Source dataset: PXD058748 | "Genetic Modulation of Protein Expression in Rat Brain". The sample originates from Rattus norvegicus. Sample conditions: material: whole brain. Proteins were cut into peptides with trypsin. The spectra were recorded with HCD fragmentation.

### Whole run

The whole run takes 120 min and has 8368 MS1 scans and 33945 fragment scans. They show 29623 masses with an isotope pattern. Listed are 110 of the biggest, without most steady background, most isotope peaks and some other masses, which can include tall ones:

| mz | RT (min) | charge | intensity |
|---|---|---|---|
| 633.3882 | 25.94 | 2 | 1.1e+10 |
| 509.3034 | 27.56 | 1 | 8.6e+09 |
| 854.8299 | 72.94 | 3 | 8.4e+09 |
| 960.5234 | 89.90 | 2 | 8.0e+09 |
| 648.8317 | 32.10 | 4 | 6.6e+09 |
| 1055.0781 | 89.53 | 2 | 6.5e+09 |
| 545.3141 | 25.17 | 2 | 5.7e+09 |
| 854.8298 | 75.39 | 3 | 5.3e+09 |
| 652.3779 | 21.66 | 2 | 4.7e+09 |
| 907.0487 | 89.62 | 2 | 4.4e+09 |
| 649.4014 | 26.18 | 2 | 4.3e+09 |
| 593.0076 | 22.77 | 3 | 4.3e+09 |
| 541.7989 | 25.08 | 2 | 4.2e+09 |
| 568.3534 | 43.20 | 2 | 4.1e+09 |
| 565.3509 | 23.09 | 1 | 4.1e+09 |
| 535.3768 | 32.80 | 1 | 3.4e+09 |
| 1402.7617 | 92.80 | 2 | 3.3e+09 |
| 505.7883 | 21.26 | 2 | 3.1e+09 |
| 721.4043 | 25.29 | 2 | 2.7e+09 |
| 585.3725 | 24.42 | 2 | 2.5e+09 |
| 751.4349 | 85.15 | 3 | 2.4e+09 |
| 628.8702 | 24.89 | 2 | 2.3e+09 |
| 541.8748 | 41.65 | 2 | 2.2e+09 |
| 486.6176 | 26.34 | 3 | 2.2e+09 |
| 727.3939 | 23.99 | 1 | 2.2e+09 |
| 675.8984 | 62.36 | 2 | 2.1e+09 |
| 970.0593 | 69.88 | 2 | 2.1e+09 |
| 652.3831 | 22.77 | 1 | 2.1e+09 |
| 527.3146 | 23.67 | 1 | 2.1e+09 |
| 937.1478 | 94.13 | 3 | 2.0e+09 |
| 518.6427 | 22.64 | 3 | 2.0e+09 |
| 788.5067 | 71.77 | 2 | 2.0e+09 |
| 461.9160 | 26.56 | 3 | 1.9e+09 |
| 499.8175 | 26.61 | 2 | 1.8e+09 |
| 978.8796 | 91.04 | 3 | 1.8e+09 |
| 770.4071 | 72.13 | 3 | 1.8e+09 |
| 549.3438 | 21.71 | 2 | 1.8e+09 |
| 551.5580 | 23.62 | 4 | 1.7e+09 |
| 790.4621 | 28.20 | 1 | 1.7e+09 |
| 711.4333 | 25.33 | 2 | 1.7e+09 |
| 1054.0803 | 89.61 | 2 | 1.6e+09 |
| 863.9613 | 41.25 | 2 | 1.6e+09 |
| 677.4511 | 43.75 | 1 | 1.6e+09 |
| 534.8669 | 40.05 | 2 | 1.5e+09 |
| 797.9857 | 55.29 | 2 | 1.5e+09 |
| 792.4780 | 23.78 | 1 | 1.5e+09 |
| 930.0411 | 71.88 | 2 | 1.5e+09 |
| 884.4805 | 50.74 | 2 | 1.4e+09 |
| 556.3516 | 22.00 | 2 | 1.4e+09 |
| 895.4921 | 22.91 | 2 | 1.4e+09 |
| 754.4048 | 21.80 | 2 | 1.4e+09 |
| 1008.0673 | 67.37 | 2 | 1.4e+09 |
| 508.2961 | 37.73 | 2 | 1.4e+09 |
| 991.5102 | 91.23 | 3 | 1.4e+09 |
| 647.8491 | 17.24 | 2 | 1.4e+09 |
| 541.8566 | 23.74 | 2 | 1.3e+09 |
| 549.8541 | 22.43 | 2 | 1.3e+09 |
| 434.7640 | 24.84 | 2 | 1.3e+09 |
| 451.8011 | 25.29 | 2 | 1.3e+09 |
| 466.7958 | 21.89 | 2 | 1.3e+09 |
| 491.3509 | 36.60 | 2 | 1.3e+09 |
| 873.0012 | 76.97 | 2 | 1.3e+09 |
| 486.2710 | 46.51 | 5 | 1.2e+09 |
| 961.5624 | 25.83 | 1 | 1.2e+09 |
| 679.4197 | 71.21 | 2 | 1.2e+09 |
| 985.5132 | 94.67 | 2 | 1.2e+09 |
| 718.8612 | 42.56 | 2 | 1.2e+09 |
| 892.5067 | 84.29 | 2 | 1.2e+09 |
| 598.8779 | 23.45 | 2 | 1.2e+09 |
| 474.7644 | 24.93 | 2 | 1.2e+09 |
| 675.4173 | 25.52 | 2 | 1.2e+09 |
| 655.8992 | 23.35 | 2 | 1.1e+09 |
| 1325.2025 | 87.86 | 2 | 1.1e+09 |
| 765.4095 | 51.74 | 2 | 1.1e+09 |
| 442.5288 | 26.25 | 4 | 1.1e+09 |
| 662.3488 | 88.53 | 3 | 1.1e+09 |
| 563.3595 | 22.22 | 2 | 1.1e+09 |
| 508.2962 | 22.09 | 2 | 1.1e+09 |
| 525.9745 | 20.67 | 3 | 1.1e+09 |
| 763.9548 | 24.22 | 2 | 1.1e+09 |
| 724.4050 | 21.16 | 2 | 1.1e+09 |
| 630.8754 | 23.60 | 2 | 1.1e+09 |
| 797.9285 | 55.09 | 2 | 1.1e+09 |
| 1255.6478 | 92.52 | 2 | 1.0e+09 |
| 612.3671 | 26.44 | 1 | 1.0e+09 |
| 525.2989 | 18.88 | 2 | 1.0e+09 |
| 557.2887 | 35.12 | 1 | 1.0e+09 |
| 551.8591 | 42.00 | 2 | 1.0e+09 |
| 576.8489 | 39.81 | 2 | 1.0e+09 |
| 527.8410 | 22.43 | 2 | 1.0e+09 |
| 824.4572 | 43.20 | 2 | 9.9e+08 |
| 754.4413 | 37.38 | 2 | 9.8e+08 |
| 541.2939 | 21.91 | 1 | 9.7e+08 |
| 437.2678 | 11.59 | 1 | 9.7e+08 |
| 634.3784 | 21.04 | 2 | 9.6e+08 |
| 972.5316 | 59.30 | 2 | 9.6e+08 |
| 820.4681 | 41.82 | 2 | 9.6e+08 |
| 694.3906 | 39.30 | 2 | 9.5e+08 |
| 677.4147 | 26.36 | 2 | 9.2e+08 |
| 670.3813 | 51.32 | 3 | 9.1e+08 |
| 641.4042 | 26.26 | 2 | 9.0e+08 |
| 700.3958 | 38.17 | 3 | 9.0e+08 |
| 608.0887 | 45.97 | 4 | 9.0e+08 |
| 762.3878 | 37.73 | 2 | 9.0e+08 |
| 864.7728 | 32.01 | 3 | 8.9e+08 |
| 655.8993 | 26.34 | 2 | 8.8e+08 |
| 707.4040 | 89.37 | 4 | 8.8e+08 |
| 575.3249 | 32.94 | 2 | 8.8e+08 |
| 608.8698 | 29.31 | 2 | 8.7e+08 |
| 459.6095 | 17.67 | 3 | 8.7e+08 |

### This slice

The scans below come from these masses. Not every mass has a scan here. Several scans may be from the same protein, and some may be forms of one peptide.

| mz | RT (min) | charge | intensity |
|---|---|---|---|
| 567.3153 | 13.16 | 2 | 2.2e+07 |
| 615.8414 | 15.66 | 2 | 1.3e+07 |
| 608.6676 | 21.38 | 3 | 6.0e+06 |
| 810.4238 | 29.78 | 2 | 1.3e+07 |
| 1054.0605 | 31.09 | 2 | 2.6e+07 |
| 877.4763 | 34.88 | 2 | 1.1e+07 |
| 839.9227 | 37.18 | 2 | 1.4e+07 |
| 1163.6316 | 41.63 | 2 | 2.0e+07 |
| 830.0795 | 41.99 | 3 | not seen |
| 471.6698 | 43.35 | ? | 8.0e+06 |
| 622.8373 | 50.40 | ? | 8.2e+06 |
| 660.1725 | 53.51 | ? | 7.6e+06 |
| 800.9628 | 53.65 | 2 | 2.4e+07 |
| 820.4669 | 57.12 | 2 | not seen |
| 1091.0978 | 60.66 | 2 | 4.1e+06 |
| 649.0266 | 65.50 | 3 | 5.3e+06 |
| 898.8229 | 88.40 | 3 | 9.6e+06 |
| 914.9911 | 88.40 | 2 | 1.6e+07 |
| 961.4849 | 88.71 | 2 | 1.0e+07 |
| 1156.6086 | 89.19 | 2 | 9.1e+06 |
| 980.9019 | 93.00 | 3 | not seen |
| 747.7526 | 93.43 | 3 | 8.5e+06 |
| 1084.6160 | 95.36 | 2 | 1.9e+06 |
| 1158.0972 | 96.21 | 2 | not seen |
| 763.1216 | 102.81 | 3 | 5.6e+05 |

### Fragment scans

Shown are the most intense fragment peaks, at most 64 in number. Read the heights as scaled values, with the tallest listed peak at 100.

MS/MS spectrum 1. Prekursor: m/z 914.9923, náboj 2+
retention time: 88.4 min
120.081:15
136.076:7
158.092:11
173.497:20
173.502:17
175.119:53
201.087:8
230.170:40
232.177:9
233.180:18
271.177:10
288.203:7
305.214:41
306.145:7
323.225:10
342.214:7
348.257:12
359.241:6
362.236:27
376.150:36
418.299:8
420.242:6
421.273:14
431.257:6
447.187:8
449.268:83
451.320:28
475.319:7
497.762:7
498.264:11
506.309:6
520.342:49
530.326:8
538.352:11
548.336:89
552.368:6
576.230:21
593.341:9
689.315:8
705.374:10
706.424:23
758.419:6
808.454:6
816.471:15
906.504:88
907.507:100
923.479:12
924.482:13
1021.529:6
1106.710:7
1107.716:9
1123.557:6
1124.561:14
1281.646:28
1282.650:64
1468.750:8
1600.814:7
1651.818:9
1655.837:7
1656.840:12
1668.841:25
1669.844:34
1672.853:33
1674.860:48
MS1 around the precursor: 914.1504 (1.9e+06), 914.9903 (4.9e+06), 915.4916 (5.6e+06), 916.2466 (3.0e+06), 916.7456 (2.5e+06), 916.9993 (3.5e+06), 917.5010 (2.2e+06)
Likeliest peptide: (+304.21)-GSVPYDAELSFALR
Est. probability: 99%
From: Alpha-1-syntrophin (Snta1, A0A8J8Y1B9)
Annotated peaks: {"120.081": "imm F", "136.076": "imm Y", "158.092": "y1-17", "175.119": "y1", "201.087": "internal AE", "271.177": "y2-17", "288.203": "y2", "305.214": "cleaved tag", "306.145": "internal SFA", "342.214": "y3-17", "359.241": "y3", "362.236": "b1", "376.150": "internal PYD", "421.273": "a2", "431.257": "b2-18", "447.187": "internal PYDA", "449.268": "b2", "506.309": "y4", "520.342": "a3", "530.326": "b3-18", "548.336": "b3", "576.230": "internal PYDAE", "593.341": "y5", "689.315": "internal PYDAEL", "706.424": "y6", "808.454": "b5", "906.504": "y8", "907.507": "y8 isotope", "923.479": "b6", "924.482": "b6 isotope", "1021.529": "y9", "1123.557": "b8", "1281.646": "y11"}

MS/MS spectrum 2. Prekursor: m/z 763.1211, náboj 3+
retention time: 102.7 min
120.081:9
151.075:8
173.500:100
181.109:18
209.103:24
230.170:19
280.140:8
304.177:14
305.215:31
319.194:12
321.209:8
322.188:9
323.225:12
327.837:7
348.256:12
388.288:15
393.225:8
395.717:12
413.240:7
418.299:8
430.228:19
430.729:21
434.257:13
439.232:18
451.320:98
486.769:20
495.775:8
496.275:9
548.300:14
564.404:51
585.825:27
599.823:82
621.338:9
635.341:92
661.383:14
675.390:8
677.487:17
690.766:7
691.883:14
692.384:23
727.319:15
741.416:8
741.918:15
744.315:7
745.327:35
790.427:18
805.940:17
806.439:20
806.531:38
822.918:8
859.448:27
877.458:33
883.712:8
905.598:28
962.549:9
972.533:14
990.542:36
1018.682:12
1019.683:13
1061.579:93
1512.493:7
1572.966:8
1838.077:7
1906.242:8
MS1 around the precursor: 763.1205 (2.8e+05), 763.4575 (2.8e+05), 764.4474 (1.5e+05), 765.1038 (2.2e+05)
Likeliest peptide: (+304.21)-ENIESLAHALVEIIK(+304.21)
Est. probability: 99%
From: DNA repair protein RAD50 (Rad50, Q9JIL8)
Annotated peaks: {"181.109": "internal AH-28", "209.103": "internal AH", "280.140": "internal AHA", "305.215": "cleaved tag", "322.188": "internal LAH", "393.225": "internal LAHA", "413.240": "internal ALVE", "434.257": "b1", "451.320": "y1", "548.300": "b2", "564.404": "y2", "599.823": "b8^2", "635.341": "b9^2", "661.383": "b3", "677.487": "y3", "691.883": "b10^2", "692.384": "b10^2 isotope", "741.416": "b11^2", "790.427": "b4", "805.940": "b12^2", "806.439": "b12^2 isotope", "806.531": "y4", "859.448": "b5-18", "877.458": "b5", "905.598": "y5", "962.549": "a6", "972.533": "b6-18", "990.542": "b6", "1018.682": "y6", "1019.683": "y6 isotope", "1061.579": "b7"}

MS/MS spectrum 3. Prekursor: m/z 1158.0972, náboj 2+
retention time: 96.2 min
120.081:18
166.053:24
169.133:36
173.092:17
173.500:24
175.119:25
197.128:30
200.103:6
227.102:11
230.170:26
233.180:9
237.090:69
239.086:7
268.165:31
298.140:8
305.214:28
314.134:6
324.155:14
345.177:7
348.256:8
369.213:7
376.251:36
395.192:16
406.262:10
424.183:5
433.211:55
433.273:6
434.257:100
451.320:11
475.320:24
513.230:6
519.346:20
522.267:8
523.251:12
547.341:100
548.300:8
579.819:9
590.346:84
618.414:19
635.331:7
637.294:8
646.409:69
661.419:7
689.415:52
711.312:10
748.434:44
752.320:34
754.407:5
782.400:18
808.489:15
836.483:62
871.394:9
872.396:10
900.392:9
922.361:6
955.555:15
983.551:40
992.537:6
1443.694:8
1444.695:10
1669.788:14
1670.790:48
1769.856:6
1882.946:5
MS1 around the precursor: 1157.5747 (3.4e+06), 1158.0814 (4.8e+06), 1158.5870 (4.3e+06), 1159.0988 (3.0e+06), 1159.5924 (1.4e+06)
Likeliest peptide: (+304.21)-ELVPESQAYMDLLAFER
Est. probability: 90%
From: SWI/SNF-related matrix-associated actin-dependent regulator of chromatin subfamily D member 2 (Smarcd2, O54772)
Annotated peaks: {"120.081": "imm F", "175.119": "y1", "305.214": "cleaved tag", "314.134": "internal PES", "406.262": "a1", "434.257": "b1", "513.230": "internal PESQA", "519.346": "a2", "522.267": "y4", "547.341": "b2", "618.414": "a3", "646.409": "b3", "748.434": "y6", "1443.694": "y12", "1444.695": "y12 isotope", "1669.788": "y14"}

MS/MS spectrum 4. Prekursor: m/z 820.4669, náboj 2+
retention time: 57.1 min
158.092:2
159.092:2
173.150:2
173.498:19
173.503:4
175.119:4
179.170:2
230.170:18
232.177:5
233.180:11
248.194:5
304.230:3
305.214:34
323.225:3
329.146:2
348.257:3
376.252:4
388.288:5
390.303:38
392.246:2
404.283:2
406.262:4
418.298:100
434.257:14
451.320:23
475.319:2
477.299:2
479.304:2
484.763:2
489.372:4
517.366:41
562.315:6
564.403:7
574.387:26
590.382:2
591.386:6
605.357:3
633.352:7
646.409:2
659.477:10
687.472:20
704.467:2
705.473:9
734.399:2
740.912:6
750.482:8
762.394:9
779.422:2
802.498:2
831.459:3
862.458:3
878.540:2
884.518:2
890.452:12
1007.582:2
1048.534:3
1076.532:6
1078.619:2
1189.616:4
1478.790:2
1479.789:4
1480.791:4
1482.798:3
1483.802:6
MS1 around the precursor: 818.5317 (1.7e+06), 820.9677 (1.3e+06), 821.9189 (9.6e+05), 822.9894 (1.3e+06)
Likeliest peptide: (+304.21)-EQAEQWLK(+304.21)
Est. probability: 99%
From: Actin filament-associated protein 1 (Afap1, Q8VH46)
Annotated peaks: {"159.092": "imm W", "305.214": "cleaved tag", "329.146": "internal QAE", "406.262": "a1", "434.257": "b1", "451.320": "y1", "562.315": "b2", "564.403": "y2", "605.357": "a3", "633.352": "b3", "734.399": "a4", "750.482": "y3", "762.394": "b4", "862.458": "a5", "878.540": "y4", "890.452": "b5", "1007.582": "y5", "1048.534": "a6", "1076.532": "b6", "1078.619": "y6", "1189.616": "b7"}

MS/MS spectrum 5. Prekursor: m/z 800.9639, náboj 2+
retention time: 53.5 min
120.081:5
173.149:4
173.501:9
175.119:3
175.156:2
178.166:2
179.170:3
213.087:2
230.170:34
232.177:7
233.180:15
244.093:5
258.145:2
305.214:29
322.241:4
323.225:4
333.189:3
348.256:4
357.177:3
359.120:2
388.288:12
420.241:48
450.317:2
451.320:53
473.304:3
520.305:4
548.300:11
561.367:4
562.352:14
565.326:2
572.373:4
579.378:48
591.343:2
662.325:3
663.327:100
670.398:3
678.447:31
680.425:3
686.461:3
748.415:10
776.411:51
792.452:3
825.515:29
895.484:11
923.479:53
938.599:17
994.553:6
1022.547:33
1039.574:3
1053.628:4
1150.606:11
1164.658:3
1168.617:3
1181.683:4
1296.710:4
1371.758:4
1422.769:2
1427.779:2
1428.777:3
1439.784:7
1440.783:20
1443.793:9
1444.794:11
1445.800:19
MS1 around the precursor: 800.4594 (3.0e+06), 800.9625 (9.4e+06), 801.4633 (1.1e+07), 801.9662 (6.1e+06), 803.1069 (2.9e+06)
Likeliest peptide: (+304.21)-DQDIFVQK(+304.21)
Est. probability: 99%
From: Biliverdin reductase A (Blvra, P46844)
Annotated peaks: {"120.081": "imm F", "244.093": "internal QD", "305.214": "cleaved tag", "357.177": "internal QDI", "420.241": "b1", "451.320": "y1", "520.305": "a2", "548.300": "b2", "561.367": "y2-18", "562.352": "y2-17", "579.378": "y2", "591.343": "y7^2", "663.327": "b3", "678.447": "y3", "748.415": "a4", "776.411": "b4", "792.452": "parent-17^2", "825.515": "y4", "895.484": "a5", "923.479": "b5", "938.599": "y5", "994.553": "a6", "1022.547": "b6", "1053.628": "y6", "1150.606": "b7", "1164.658": "y7-17", "1181.683": "y7"}

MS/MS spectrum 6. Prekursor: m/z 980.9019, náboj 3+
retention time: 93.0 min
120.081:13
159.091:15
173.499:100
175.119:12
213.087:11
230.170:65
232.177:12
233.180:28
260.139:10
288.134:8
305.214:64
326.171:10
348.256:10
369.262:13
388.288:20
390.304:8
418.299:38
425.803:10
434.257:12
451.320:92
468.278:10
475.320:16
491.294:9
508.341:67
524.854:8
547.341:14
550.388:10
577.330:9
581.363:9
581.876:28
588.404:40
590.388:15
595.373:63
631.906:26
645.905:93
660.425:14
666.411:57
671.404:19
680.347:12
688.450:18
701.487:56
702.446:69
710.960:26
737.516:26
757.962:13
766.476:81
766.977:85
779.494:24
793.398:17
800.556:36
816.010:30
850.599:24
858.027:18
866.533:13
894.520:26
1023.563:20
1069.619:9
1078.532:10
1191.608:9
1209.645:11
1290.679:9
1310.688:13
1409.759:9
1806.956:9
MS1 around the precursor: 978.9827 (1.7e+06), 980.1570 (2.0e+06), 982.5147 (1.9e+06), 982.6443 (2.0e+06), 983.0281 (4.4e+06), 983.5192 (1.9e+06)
Likeliest peptide: (+304.21)-K(+304.21)LPTNQLQVTWEDLASGK(+304.21)
Est. probability: 99%
From: Thioredoxin reductase 2, mitochondrial (Txnrd2, Q9Z0J5)
Annotated peaks: {"159.091": "imm W", "260.139": "internal TW-28", "288.134": "internal TW", "305.214": "cleaved tag", "369.262": "b1^2", "425.803": "b2^2", "451.320": "y1", "508.341": "y2", "524.854": "b4^2", "581.876": "b5^2", "595.373": "y3", "645.905": "b6^2", "666.411": "y4", "702.446": "b7^2", "737.516": "b1", "757.962": "b8-17^2", "766.476": "b8^2", "766.977": "b8^2 isotope", "779.494": "y5", "816.010": "b9^2", "850.599": "b2", "858.027": "b10-17^2", "866.533": "b10^2", "894.520": "y6", "1023.563": "y7", "1209.645": "y8", "1310.688": "y9", "1409.759": "y10"}

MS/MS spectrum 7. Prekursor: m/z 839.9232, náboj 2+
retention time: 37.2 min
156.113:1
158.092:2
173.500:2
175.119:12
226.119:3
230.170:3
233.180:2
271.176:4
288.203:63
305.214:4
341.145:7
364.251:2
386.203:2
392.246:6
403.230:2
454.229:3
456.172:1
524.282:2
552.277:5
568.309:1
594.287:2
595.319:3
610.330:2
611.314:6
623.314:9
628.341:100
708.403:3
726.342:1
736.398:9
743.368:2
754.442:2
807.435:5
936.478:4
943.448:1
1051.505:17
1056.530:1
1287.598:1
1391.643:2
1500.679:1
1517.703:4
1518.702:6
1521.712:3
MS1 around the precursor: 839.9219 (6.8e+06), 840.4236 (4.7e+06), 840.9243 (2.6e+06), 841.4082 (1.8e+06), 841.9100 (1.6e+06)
Likeliest peptide: (+304.21)-SC(+57.02)ALAEDPQDLR
Est. probability: 99%
From: Cell division cycle and apoptosis regulator protein 1 (Ccar1, D4A2P1)
Annotated peaks: {"158.092": "y1-17", "175.119": "y1", "226.119": "internal PQ", "271.176": "y2-17", "288.203": "y2", "305.214": "cleaved tag", "341.145": "internal DPQ", "364.251": "a1", "386.203": "y3-17", "392.246": "b1", "403.230": "y3", "454.229": "internal PQDL", "456.172": "internal DPQD", "524.282": "a2", "552.277": "b2", "595.319": "a3", "610.330": "y5-18", "611.314": "y5-17", "623.314": "b3", "628.341": "y5", "708.403": "a4", "726.342": "y6-17", "736.398": "b4", "743.368": "y6", "807.435": "b5", "936.478": "b6", "943.448": "y8", "1051.505": "b7", "1056.530": "y9", "1287.598": "y11", "1391.643": "b10"}

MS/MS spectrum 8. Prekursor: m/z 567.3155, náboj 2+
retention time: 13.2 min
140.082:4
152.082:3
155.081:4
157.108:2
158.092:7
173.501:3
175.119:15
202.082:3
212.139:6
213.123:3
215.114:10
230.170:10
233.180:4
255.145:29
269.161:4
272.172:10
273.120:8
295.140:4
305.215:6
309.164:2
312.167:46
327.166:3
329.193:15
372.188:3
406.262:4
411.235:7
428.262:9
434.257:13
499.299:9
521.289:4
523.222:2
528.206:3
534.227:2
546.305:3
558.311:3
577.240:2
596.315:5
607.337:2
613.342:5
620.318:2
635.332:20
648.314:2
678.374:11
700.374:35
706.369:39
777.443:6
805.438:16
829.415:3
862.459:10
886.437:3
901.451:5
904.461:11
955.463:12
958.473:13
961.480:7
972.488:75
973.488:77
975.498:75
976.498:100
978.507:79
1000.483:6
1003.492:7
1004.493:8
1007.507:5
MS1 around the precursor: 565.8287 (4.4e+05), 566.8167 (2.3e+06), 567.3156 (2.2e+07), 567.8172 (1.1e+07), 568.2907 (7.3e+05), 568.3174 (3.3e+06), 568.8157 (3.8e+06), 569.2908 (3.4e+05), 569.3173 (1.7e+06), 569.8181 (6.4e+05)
Likeliest peptide: (+304.21)-ESNAVGPR
Est. probability: 99%
From: Sodium-dependent dopamine transporter (Slc6a3, P23977)
Annotated peaks: {"157.108": "y1-18", "158.092": "y1-17", "175.119": "y1", "255.145": "y2-17", "272.172": "y2", "273.120": "internal SNA", "305.215": "cleaved tag", "312.167": "y3-17", "329.193": "y3", "372.188": "internal SNAV", "406.262": "a1", "411.235": "y4-17", "428.262": "y4", "434.257": "b1", "499.299": "y5", "521.289": "b2", "558.311": "parent-18^2", "596.315": "y6-17", "607.337": "a3", "613.342": "y6", "635.332": "b3", "678.374": "a4", "700.374": "y7", "706.369": "b4", "777.443": "a5", "805.438": "b5", "862.459": "b6"}

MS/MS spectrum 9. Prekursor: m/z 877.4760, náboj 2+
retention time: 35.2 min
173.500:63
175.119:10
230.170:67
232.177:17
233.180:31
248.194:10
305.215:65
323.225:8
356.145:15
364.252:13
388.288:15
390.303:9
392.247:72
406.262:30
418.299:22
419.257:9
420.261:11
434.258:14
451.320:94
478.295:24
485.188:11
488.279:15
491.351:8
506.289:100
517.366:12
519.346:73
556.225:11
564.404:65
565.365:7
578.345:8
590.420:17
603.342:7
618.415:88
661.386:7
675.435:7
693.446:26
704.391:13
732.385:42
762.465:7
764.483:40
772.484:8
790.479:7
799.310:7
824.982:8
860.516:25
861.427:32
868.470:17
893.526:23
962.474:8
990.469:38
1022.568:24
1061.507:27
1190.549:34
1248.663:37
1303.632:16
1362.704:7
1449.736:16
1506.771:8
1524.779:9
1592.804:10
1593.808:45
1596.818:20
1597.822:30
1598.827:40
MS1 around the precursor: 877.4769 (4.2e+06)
Likeliest peptide: (+304.21)-SNPEEEAELK(+304.21)
Est. probability: 99%
From: BAG family molecular chaperone regulator 1 (Bag1, B0K019)
Annotated peaks: {"305.215": "cleaved tag", "356.145": "internal PEE", "364.252": "a1", "392.247": "b1", "451.320": "y1", "478.295": "a2", "485.188": "internal PEEE", "488.279": "b2-18", "506.289": "b2", "556.225": "internal PEEEA", "564.404": "y2", "603.342": "b3", "675.435": "y3-18", "693.446": "y3", "704.391": "a4", "732.385": "b4", "764.483": "y4", "861.427": "b5", "868.470": "parent-18^2", "893.526": "y5", "962.474": "a6", "990.469": "b6", "1022.568": "y6", "1061.507": "b7", "1190.549": "b8", "1248.663": "y8", "1303.632": "b9", "1362.704": "y9"}

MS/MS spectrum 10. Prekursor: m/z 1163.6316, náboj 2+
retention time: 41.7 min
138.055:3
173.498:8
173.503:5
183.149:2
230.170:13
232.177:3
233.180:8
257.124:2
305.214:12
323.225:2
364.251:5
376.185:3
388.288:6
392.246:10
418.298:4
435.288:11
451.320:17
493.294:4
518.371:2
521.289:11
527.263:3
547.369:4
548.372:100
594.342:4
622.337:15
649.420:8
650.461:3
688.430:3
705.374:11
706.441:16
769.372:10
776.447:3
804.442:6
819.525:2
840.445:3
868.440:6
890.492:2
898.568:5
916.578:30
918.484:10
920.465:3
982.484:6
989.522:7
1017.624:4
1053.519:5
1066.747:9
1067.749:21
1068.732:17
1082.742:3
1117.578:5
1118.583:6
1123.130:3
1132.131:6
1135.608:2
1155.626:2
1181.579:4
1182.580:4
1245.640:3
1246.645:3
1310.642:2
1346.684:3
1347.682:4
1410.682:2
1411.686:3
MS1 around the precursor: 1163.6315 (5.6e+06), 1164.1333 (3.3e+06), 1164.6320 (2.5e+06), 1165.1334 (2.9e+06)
Likeliest peptide: (+304.21)-SETM(+15.99)VNAQQTPLGTPK(+304.21)
Est. probability: 99%
From: Paralemmin-1 (Palm, Q920Q0)
Annotated peaks: {"257.124": "internal QQ", "305.214": "cleaved tag", "364.251": "a1", "392.246": "b1", "451.320": "y1", "493.294": "a2", "521.289": "b2", "548.372": "y2", "594.342": "a3", "622.337": "b3", "649.420": "y3", "688.430": "y4-18", "705.374": "b4-64", "706.441": "y4", "769.372": "b4", "804.442": "b5-64", "819.525": "y5", "840.445": "a5", "868.440": "b5", "898.568": "y6-18", "916.578": "y6", "918.484": "b6-64", "982.484": "b6", "989.522": "b7-64", "1017.624": "y7", "1053.519": "b7", "1117.578": "b8-64", "1118.583": "b8-64 isotope", "1181.579": "b8", "1182.580": "b8 isotope", "1245.640": "b9-64", "1246.645": "b9-64 isotope", "1346.684": "b10-64", "1347.682": "b10-64 isotope", "1410.682": "b10", "1411.686": "b10 isotope"}

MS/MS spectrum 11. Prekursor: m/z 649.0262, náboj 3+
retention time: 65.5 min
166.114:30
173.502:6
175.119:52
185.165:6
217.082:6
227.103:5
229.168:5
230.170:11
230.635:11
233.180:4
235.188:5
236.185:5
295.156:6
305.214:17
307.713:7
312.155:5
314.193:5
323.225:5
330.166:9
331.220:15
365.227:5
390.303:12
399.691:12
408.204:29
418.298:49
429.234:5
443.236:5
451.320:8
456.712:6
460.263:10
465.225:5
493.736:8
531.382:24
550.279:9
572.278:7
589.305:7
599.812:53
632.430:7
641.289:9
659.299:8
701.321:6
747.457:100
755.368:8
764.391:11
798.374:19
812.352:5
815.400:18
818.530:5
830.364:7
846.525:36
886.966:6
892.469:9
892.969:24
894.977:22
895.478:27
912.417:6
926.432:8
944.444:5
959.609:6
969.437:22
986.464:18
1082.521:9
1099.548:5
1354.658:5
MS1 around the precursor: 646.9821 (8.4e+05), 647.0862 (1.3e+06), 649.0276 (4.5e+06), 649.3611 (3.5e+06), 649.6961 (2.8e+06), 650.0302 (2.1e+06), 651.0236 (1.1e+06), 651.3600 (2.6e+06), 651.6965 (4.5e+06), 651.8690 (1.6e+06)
Likeliest peptide: (+304.21)-IITDVIGNPEEERR
Est. probability: 99%
From: SWI/SNF-related matrix-associated actin-dependent regulator of chromatin subfamily D member 2 (Smarcd2, O54772)
Annotated peaks: {"166.114": "y2^2", "175.119": "y1", "217.082": "internal TD", "227.103": "internal PE", "230.635": "y3^2", "295.156": "y4^2", "305.214": "cleaved tag", "312.155": "internal ITD-18", "314.193": "y2-17", "330.166": "internal ITD", "331.220": "y2", "390.303": "a1", "399.691": "y6-17^2", "408.204": "y6^2", "418.298": "b1", "429.234": "internal ITDV", "443.236": "y3-17", "456.712": "y7-17^2", "460.263": "y3", "465.225": "y7^2", "493.736": "y8^2", "531.382": "b2", "550.279": "y9^2", "572.278": "y4-17", "589.305": "y4", "599.812": "y10^2", "632.430": "b3", "641.289": "internal PEEER", "701.321": "y5-17", "747.457": "b4", "764.391": "y13^2", "798.374": "y6-17", "815.400": "y6", "818.530": "a5", "846.525": "b5", "912.417": "y7-17", "959.609": "b6", "969.437": "y8-17", "986.464": "y8", "1082.521": "y9-17", "1099.548": "y9"}

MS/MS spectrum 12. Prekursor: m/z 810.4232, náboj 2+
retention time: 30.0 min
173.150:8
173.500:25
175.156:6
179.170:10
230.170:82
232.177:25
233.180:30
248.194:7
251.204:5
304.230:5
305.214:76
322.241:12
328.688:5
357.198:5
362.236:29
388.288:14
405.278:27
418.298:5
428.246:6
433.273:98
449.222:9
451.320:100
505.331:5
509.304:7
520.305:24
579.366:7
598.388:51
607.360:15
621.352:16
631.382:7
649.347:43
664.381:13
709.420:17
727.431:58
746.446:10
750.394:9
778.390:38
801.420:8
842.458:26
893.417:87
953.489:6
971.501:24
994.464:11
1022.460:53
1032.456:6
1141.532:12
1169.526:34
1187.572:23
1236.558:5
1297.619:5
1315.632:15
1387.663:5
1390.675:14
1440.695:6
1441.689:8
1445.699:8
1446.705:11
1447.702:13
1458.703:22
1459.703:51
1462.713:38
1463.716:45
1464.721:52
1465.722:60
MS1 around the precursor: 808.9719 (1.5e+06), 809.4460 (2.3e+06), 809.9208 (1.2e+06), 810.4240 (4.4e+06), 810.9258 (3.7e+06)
Likeliest peptide: (+304.21)-QSEEDEFK(+304.21)
Est. probability: 99%
From: Paralemmin A kinase anchor protein (Pakap, A0A8I6A5A3)
Annotated peaks: {"305.214": "cleaved tag", "405.278": "a1", "433.273": "b1", "451.320": "y1", "520.305": "b2", "598.388": "y2", "621.352": "a3", "649.347": "b3", "709.420": "y3-18", "727.431": "y3", "750.394": "a4", "778.390": "b4", "801.420": "parent-18^2", "842.458": "y4", "893.417": "b5", "953.489": "y5-18", "971.501": "y5", "994.464": "a6", "1022.460": "b6", "1141.532": "a7", "1169.526": "b7", "1187.572": "y7"}

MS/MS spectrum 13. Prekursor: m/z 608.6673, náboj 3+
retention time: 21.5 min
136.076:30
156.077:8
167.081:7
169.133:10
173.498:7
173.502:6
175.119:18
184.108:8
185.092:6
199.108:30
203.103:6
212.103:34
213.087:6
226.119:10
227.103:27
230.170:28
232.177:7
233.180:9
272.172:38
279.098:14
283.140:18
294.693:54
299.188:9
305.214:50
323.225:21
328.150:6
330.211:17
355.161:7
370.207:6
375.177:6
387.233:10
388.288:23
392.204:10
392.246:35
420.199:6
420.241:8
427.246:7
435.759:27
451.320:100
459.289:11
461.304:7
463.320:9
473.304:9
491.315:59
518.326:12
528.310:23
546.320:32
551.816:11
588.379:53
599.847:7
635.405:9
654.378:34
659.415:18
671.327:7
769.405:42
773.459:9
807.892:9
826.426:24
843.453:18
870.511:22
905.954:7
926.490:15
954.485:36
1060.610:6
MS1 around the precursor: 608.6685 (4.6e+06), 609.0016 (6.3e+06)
Likeliest peptide: (+304.21)-SVYDGQPNAHK(+304.21)
Est. probability: 99%
From: Exocyst complex component 6 (Exoc6, O54923)
Annotated peaks: {"136.076": "imm Y", "184.108": "internal PN-28", "212.103": "internal PN", "226.119": "internal QP", "279.098": "internal YD", "283.140": "internal GQP", "294.693": "y2^2", "305.214": "cleaved tag", "330.211": "y3^2", "387.233": "y4^2", "392.246": "b1", "420.199": "internal PNAH", "427.246": "y5-17^2", "435.759": "y5^2", "451.320": "y1", "463.320": "a2", "473.304": "b2-18", "491.315": "b2", "588.379": "y2", "654.378": "b3", "659.415": "y3", "769.405": "b4", "773.459": "y4", "826.426": "b5", "870.511": "y5", "926.490": "a6", "954.485": "b6"}

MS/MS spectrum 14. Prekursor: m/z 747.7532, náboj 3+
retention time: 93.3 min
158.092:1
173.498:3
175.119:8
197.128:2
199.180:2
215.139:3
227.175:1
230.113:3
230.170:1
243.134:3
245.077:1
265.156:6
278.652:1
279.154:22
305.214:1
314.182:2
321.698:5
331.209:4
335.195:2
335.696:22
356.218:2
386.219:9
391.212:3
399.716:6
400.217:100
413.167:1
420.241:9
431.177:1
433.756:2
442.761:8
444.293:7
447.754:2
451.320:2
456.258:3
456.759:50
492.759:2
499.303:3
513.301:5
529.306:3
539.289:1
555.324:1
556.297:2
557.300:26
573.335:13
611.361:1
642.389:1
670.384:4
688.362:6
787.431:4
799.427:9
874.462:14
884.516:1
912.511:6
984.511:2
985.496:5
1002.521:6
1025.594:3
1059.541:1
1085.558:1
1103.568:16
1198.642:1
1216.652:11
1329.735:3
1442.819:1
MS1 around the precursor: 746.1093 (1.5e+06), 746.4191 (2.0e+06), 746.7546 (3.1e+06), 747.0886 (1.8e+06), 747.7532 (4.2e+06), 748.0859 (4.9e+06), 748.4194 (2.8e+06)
Likeliest peptide: (+304.21)-DHLELILTQSVDEIGVR
Est. probability: 99%
From: Large ribosomal subunit protein bL9m (Mrpl9, Q641X9)
Annotated peaks: {"158.092": "y1-17", "175.119": "y1", "197.128": "internal LT-18", "199.180": "internal LI-28", "215.139": "internal LT", "227.175": "internal LI", "230.113": "internal TQ", "243.134": "internal LE", "245.077": "internal DE", "279.154": "b2^2", "305.214": "cleaved tag", "314.182": "y3-17", "331.209": "y3", "335.696": "b3^2", "356.218": "internal LEL", "391.212": "b4-18^2", "400.217": "b4^2", "420.241": "b1", "431.177": "internal SVDE", "444.293": "y4", "447.754": "b5-18^2", "456.759": "b5^2", "492.759": "y9-18^2", "513.301": "b6^2", "529.306": "a2", "539.289": "b2-18", "555.324": "y5-18", "557.300": "b2", "573.335": "y5", "611.361": "b8-18^2", "642.389": "a3", "670.384": "b3", "688.362": "y6", "787.431": "y7", "799.427": "b4", "874.462": "y8", "884.516": "a5", "912.511": "b5", "984.511": "y9-18", "985.496": "y9-17", "1002.521": "y9", "1025.594": "b6", "1085.558": "y10-18", "1103.568": "y10", "1198.642": "y11-18", "1216.652": "y11", "1329.735": "y12", "1442.819": "y13"}

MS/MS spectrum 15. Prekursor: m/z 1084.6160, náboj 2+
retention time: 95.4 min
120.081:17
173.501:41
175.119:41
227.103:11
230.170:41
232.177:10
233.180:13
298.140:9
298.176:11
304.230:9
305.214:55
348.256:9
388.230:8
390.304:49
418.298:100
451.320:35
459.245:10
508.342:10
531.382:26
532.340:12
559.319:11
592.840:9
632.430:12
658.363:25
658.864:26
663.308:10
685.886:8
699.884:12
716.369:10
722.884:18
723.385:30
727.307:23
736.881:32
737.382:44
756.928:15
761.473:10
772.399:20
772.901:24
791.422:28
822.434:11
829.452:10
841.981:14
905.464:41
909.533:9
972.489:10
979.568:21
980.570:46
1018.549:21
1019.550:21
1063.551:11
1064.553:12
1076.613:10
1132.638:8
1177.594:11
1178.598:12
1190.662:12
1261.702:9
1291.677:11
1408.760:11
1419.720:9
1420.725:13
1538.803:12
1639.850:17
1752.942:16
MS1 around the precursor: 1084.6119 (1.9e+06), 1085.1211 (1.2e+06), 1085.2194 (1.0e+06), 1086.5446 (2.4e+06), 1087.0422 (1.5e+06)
Likeliest peptide: (+304.21)-ILTEAEIDAHLVALAER
Est. probability: 90%
From: Proteasome subunit alpha type-6 (Psma6, P60901)
Annotated peaks: {"175.119": "y1", "305.214": "cleaved tag", "390.304": "a1", "418.298": "b1", "531.382": "b2", "559.319": "y5", "632.430": "b3", "761.473": "b4", "979.568": "y9", "1190.662": "y11-17"}

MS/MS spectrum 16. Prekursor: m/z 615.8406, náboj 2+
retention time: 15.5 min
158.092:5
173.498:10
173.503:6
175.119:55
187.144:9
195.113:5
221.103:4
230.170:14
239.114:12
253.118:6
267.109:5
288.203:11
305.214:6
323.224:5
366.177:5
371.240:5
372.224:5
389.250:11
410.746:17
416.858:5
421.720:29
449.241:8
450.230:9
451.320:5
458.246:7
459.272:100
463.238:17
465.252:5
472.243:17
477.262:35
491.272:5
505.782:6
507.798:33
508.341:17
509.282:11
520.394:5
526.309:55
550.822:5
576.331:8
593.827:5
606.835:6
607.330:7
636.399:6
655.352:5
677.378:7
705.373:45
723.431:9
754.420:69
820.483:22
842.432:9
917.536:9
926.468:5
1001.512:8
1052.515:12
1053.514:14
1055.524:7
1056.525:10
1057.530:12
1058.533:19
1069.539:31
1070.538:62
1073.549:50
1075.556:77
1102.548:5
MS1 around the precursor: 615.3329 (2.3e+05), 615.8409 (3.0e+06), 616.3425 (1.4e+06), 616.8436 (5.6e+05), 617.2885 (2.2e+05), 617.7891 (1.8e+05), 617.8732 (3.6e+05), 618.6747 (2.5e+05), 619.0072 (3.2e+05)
Likeliest peptide: (+304.21)-GDVEHTIR
Est. probability: 99%
From: GMP reductase (Gmpr2, A0A0G2JX25)
Annotated peaks: {"158.092": "y1-17", "175.119": "y1", "288.203": "y2", "305.214": "cleaved tag", "366.177": "internal VEH", "371.240": "y3-18", "372.224": "y3-17", "389.250": "y3", "421.720": "b5^2", "463.238": "b6-18^2", "472.243": "b6^2", "477.262": "b2", "509.282": "y4-17", "526.309": "y4", "576.331": "b3", "606.835": "parent-18^2", "607.330": "parent-17^2", "655.352": "y5", "677.378": "a4", "705.373": "b4", "754.420": "y6", "842.432": "b5"}

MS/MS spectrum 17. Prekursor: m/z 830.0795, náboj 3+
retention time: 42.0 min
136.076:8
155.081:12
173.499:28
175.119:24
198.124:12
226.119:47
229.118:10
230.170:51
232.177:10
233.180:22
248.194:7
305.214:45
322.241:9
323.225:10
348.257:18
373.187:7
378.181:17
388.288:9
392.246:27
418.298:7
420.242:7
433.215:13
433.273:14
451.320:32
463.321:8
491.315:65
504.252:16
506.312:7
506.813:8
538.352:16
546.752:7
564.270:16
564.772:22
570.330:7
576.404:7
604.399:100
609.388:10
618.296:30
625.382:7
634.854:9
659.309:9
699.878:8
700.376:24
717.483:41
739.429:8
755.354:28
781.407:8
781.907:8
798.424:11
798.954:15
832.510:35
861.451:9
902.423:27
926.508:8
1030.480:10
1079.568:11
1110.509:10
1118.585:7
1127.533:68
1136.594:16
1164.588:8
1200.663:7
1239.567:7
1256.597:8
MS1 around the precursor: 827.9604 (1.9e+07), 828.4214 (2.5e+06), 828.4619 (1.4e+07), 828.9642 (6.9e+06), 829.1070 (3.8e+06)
Likeliest peptide: (+304.21)-SVIIDC(+57.02)SGPQPQFHNAGSNR
Est. probability: 99%
From: Similar to human chromosome 17 open reading frame 75 (C10h17orf75, D3ZEJ9)
Annotated peaks: {"155.081": "internal GP", "175.119": "y1", "198.124": "internal PQ-28", "226.119": "internal PQ", "229.118": "internal ID", "305.214": "cleaved tag", "373.187": "internal PQF", "378.181": "y7^2", "392.246": "b1", "433.215": "y4", "463.321": "a2", "491.315": "b2", "504.252": "y5", "564.270": "y10^2", "564.772": "y10^2 isotope", "576.404": "a3", "604.399": "b3", "618.296": "y6", "717.483": "b4", "755.354": "y7", "832.510": "b5", "902.423": "y8", "1030.480": "y9", "1079.568": "b7", "1110.509": "y10-17", "1118.585": "b8-18", "1127.533": "y10", "1136.594": "b8"}

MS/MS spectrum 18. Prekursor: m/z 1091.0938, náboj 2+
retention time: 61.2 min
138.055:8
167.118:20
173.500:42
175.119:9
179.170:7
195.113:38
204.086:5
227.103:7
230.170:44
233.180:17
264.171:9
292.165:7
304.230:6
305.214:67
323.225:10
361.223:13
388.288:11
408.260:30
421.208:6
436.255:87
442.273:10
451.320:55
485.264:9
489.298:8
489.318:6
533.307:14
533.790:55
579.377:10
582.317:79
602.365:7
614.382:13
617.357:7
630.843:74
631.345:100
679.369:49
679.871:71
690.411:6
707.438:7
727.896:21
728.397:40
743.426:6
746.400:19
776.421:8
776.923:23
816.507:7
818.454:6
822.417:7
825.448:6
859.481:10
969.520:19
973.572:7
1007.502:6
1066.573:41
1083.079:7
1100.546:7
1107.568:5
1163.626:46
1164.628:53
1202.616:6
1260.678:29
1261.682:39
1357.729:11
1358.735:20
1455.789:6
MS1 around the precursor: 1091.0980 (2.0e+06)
Likeliest peptide: (+304.21)-MPPPPPPPPPEEYK(+304.21)
Est. probability: 99%
From: IQ motif and Sec7 domain ArfGEF 2 (Iqsec2, A0A8I6GKX8)
Annotated peaks: {"292.165": "internal PPP", "305.214": "cleaved tag", "408.260": "a1", "421.208": "internal PPPE", "436.255": "b1", "451.320": "y1", "533.307": "b2", "582.317": "y7^2", "602.365": "a3", "614.382": "y2", "630.843": "y8^2", "631.345": "y8^2 isotope", "679.369": "y9^2", "679.871": "y9^2 isotope", "727.896": "y10^2", "743.426": "y3", "776.421": "y11^2", "969.520": "y5", "1066.573": "y6", "1163.626": "y7", "1164.628": "y7 isotope", "1260.678": "y8", "1261.682": "y8 isotope", "1357.729": "y9"}

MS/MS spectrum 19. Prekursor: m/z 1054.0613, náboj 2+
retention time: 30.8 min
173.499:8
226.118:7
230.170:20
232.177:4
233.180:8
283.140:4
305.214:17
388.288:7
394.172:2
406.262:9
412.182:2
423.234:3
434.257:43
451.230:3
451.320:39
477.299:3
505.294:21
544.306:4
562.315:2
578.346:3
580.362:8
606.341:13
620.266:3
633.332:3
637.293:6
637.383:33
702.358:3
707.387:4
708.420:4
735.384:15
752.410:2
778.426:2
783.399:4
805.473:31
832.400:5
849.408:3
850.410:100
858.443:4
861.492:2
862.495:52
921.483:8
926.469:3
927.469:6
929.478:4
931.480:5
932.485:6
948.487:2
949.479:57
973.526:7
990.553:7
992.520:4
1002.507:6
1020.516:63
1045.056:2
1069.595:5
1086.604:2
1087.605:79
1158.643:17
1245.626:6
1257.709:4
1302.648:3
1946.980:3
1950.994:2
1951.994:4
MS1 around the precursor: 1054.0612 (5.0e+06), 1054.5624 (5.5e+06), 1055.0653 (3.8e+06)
Likeliest peptide: (+304.21)-EATEDVAPQGPAGEK(+304.21)
Est. probability: 99%
From: Amphiphysin (Amph, O08838)
Annotated peaks: {"226.118": "internal PQ", "283.140": "internal PQG", "305.214": "cleaved tag", "406.262": "a1", "434.257": "b1", "451.230": "internal PQGPA", "451.320": "y1", "477.299": "a2", "505.294": "b2", "544.306": "y8^2", "578.346": "a3", "580.362": "y2", "606.341": "b3", "637.383": "y3", "707.387": "a4", "708.420": "y4", "735.384": "b4", "805.473": "y5", "832.400": "b5-18", "850.410": "b5", "862.495": "y6", "921.483": "a6", "949.479": "b6", "973.526": "y7-17", "990.553": "y7", "992.520": "a7", "1002.507": "b7-18", "1020.516": "b7", "1045.056": "parent-18^2", "1069.595": "y8-18", "1087.605": "y8", "1158.643": "y9", "1245.626": "b9", "1257.709": "y10", "1302.648": "b10"}

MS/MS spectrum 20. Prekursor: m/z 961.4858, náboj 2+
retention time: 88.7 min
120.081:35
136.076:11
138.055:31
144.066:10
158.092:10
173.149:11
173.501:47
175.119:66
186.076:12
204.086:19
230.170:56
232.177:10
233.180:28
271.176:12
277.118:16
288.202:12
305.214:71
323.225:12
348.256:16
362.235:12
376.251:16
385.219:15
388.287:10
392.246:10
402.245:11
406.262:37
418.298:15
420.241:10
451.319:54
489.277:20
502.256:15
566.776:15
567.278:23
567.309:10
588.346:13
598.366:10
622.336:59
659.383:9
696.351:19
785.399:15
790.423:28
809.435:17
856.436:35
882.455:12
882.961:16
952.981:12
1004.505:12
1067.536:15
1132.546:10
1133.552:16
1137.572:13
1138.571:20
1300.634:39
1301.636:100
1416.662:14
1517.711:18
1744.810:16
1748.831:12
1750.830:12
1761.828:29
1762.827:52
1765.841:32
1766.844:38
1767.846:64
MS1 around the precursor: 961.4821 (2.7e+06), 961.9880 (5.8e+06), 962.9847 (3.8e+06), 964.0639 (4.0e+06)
Likeliest peptide: (+304.21)-TTDYAFEMAVSNIR
Est. probability: 99%
From: Hydroxyacid-oxoacid transhydrogenase, mitochondrial (Adhfe1, Q4QQW3)
Annotated peaks: {"120.081": "imm F", "136.076": "imm Y", "158.092": "y1-17", "175.119": "y1", "271.176": "y2-17", "288.202": "y2", "305.214": "cleaved tag", "385.219": "y3-17", "402.245": "y3", "406.262": "b1", "489.277": "y4", "588.346": "y5", "622.336": "b3", "659.383": "y6", "785.399": "b4", "790.423": "y7", "856.436": "b5", "1132.546": "b7", "1137.572": "y10", "1300.634": "y11"}

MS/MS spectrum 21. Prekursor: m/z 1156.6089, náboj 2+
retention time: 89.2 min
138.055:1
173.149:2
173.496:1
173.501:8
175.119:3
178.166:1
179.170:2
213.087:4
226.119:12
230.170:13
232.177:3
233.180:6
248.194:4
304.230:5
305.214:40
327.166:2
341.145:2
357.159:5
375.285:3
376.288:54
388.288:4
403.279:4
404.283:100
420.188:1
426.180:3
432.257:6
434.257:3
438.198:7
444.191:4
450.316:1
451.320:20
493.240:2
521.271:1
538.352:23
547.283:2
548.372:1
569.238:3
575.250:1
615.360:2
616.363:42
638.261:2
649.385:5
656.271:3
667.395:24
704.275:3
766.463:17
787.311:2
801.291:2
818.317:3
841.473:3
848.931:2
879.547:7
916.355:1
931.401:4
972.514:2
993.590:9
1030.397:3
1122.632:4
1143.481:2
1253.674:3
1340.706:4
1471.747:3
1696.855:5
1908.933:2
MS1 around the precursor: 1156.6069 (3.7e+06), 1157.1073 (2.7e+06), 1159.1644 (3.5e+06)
Likeliest peptide: (+304.21)-VPDPQMSMENLVESK(+304.21)
Est. probability: 99%
From: Phosphatidylinositol 3-kinase catalytic subunit type 3 (Pik3c3, O88763)
Annotated peaks: {"213.087": "internal PD", "226.119": "internal PQ", "305.214": "cleaved tag", "341.145": "internal DPQ", "357.159": "internal PQM", "376.288": "a1", "404.283": "b1", "438.198": "internal PDPQ", "444.191": "internal PQMS", "451.320": "y1", "538.352": "y2", "569.238": "internal PDPQM", "616.363": "b3", "649.385": "y3-18", "656.271": "internal PDPQMS", "667.395": "y3", "704.275": "internal PQMSME", "766.463": "y4", "841.473": "b5", "848.931": "y12^2", "879.547": "y5", "972.514": "b6", "993.590": "y6", "1122.632": "y7", "1253.674": "y8", "1340.706": "y9", "1471.747": "y10", "1696.855": "y12", "1908.933": "y14"}

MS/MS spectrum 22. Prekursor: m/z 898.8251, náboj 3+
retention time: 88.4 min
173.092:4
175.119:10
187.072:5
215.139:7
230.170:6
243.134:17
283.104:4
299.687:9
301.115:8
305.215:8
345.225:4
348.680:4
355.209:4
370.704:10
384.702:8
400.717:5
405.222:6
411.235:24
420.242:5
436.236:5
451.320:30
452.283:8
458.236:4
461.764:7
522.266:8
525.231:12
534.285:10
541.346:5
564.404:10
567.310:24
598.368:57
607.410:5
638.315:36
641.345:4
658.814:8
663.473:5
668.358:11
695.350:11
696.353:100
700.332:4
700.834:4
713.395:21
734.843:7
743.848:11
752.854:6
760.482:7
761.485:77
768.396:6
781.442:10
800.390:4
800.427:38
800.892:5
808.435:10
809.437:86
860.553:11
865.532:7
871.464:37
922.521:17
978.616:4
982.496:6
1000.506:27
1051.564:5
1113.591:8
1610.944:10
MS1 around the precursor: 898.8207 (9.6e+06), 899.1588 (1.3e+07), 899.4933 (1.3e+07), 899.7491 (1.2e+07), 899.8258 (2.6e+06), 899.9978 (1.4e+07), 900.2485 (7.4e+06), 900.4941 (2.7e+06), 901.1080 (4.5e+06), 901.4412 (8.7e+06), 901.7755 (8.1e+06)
Likeliest peptide: (+304.21)-DNPHFQSGETSIVISDVLK(+304.21)
Est. probability: 99%
From: Tight junction protein ZO-1 (Tjp1, A0A0G2K2P5)
Annotated peaks: {"305.215": "cleaved tag", "384.702": "b4^2", "420.242": "b1", "451.320": "y1", "458.236": "b5^2", "522.266": "b6^2", "534.285": "b2", "564.404": "y2", "658.814": "b9^2", "663.473": "y3", "700.332": "b10-18^2", "700.834": "b10-18^2 isotope", "743.848": "b11-18^2", "752.854": "b11^2", "760.482": "y4-18", "768.396": "b4", "800.390": "b12-18^2", "800.892": "b12-18^2 isotope", "865.532": "y5", "978.616": "y6"}

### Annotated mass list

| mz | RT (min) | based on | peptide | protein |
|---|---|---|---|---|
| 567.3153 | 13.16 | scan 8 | (+304.21)-ESNAVGPR | Slc6a3 |
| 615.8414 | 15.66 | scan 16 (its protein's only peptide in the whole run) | (+304.21)-GDVEHTIR | Gmpr2 (rests on one peptide) |
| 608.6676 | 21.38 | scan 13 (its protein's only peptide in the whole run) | (+304.21)-SVYDGQPNAHK(+304.21) | Exoc6 (rests on one peptide) |
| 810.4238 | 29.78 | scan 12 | (+304.21)-QSEEDEFK(+304.21) | Pakap |
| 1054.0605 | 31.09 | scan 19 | (+304.21)-EATEDVAPQGPAGEK(+304.21) | Amph |
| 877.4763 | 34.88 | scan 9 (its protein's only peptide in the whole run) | (+304.21)-SNPEEEAELK(+304.21) | Bag1 (rests on one peptide) |
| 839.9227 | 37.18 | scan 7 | (+304.21)-SC(+57.02)ALAEDPQDLR | Ccar1 |
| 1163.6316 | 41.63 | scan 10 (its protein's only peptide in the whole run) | (+304.21)-SETM(+15.99)VNAQQTPLGTPK(+304.21) | Palm (rests on one peptide) |
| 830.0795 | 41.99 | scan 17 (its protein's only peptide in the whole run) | (+304.21)-SVIIDC(+57.02)SGPQPQFHNAGSNR | C10h17orf75 (rests on one peptide) |
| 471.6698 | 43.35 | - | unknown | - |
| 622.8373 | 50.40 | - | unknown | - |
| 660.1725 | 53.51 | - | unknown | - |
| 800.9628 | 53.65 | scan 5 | (+304.21)-DQDIFVQK(+304.21) | Blvra |
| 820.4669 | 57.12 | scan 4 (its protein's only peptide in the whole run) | (+304.21)-EQAEQWLK(+304.21) | Afap1 (rests on one peptide) |
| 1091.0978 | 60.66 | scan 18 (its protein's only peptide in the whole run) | (+304.21)-MPPPPPPPPPEEYK(+304.21) | Iqsec2 (rests on one peptide) |
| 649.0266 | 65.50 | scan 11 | (+304.21)-IITDVIGNPEEERR | Smarcd2 |
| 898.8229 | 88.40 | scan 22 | (+304.21)-DNPHFQSGETSIVISDVLK(+304.21) | Tjp1 |
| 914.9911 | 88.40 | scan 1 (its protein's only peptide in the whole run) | (+304.21)-GSVPYDAELSFALR | Snta1 (rests on one peptide) |
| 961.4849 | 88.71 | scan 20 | (+304.21)-TTDYAFEMAVSNIR | Adhfe1 |
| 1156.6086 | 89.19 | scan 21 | (+304.21)-VPDPQMSMENLVESK(+304.21) | Pik3c3 |
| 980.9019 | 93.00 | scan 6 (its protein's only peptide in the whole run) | (+304.21)-K(+304.21)LPTNQLQVTWEDLASGK(+304.21) | Txnrd2 (rests on one peptide) |
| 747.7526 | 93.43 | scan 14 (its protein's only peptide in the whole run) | (+304.21)-DHLELILTQSVDEIGVR | Mrpl9 (rests on one peptide) |
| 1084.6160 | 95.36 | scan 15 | (+304.21)-ILTEAEIDAHLVALAER | Psma6 |
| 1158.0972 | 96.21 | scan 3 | (+304.21)-ELVPESQAYMDLLAFER | Smarcd2 |
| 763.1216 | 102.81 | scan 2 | (+304.21)-ENIESLAHALVEIIK(+304.21) | Rad50 |

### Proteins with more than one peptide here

- Scans 3 and 11: 2 peptides of SWI/SNF-related matrix-associated actin-dependent regulator of chromatin subfamily D member 2 (Smarcd2, O54772). These scans cover residues 151-167 and 481-494 of its 531 residues.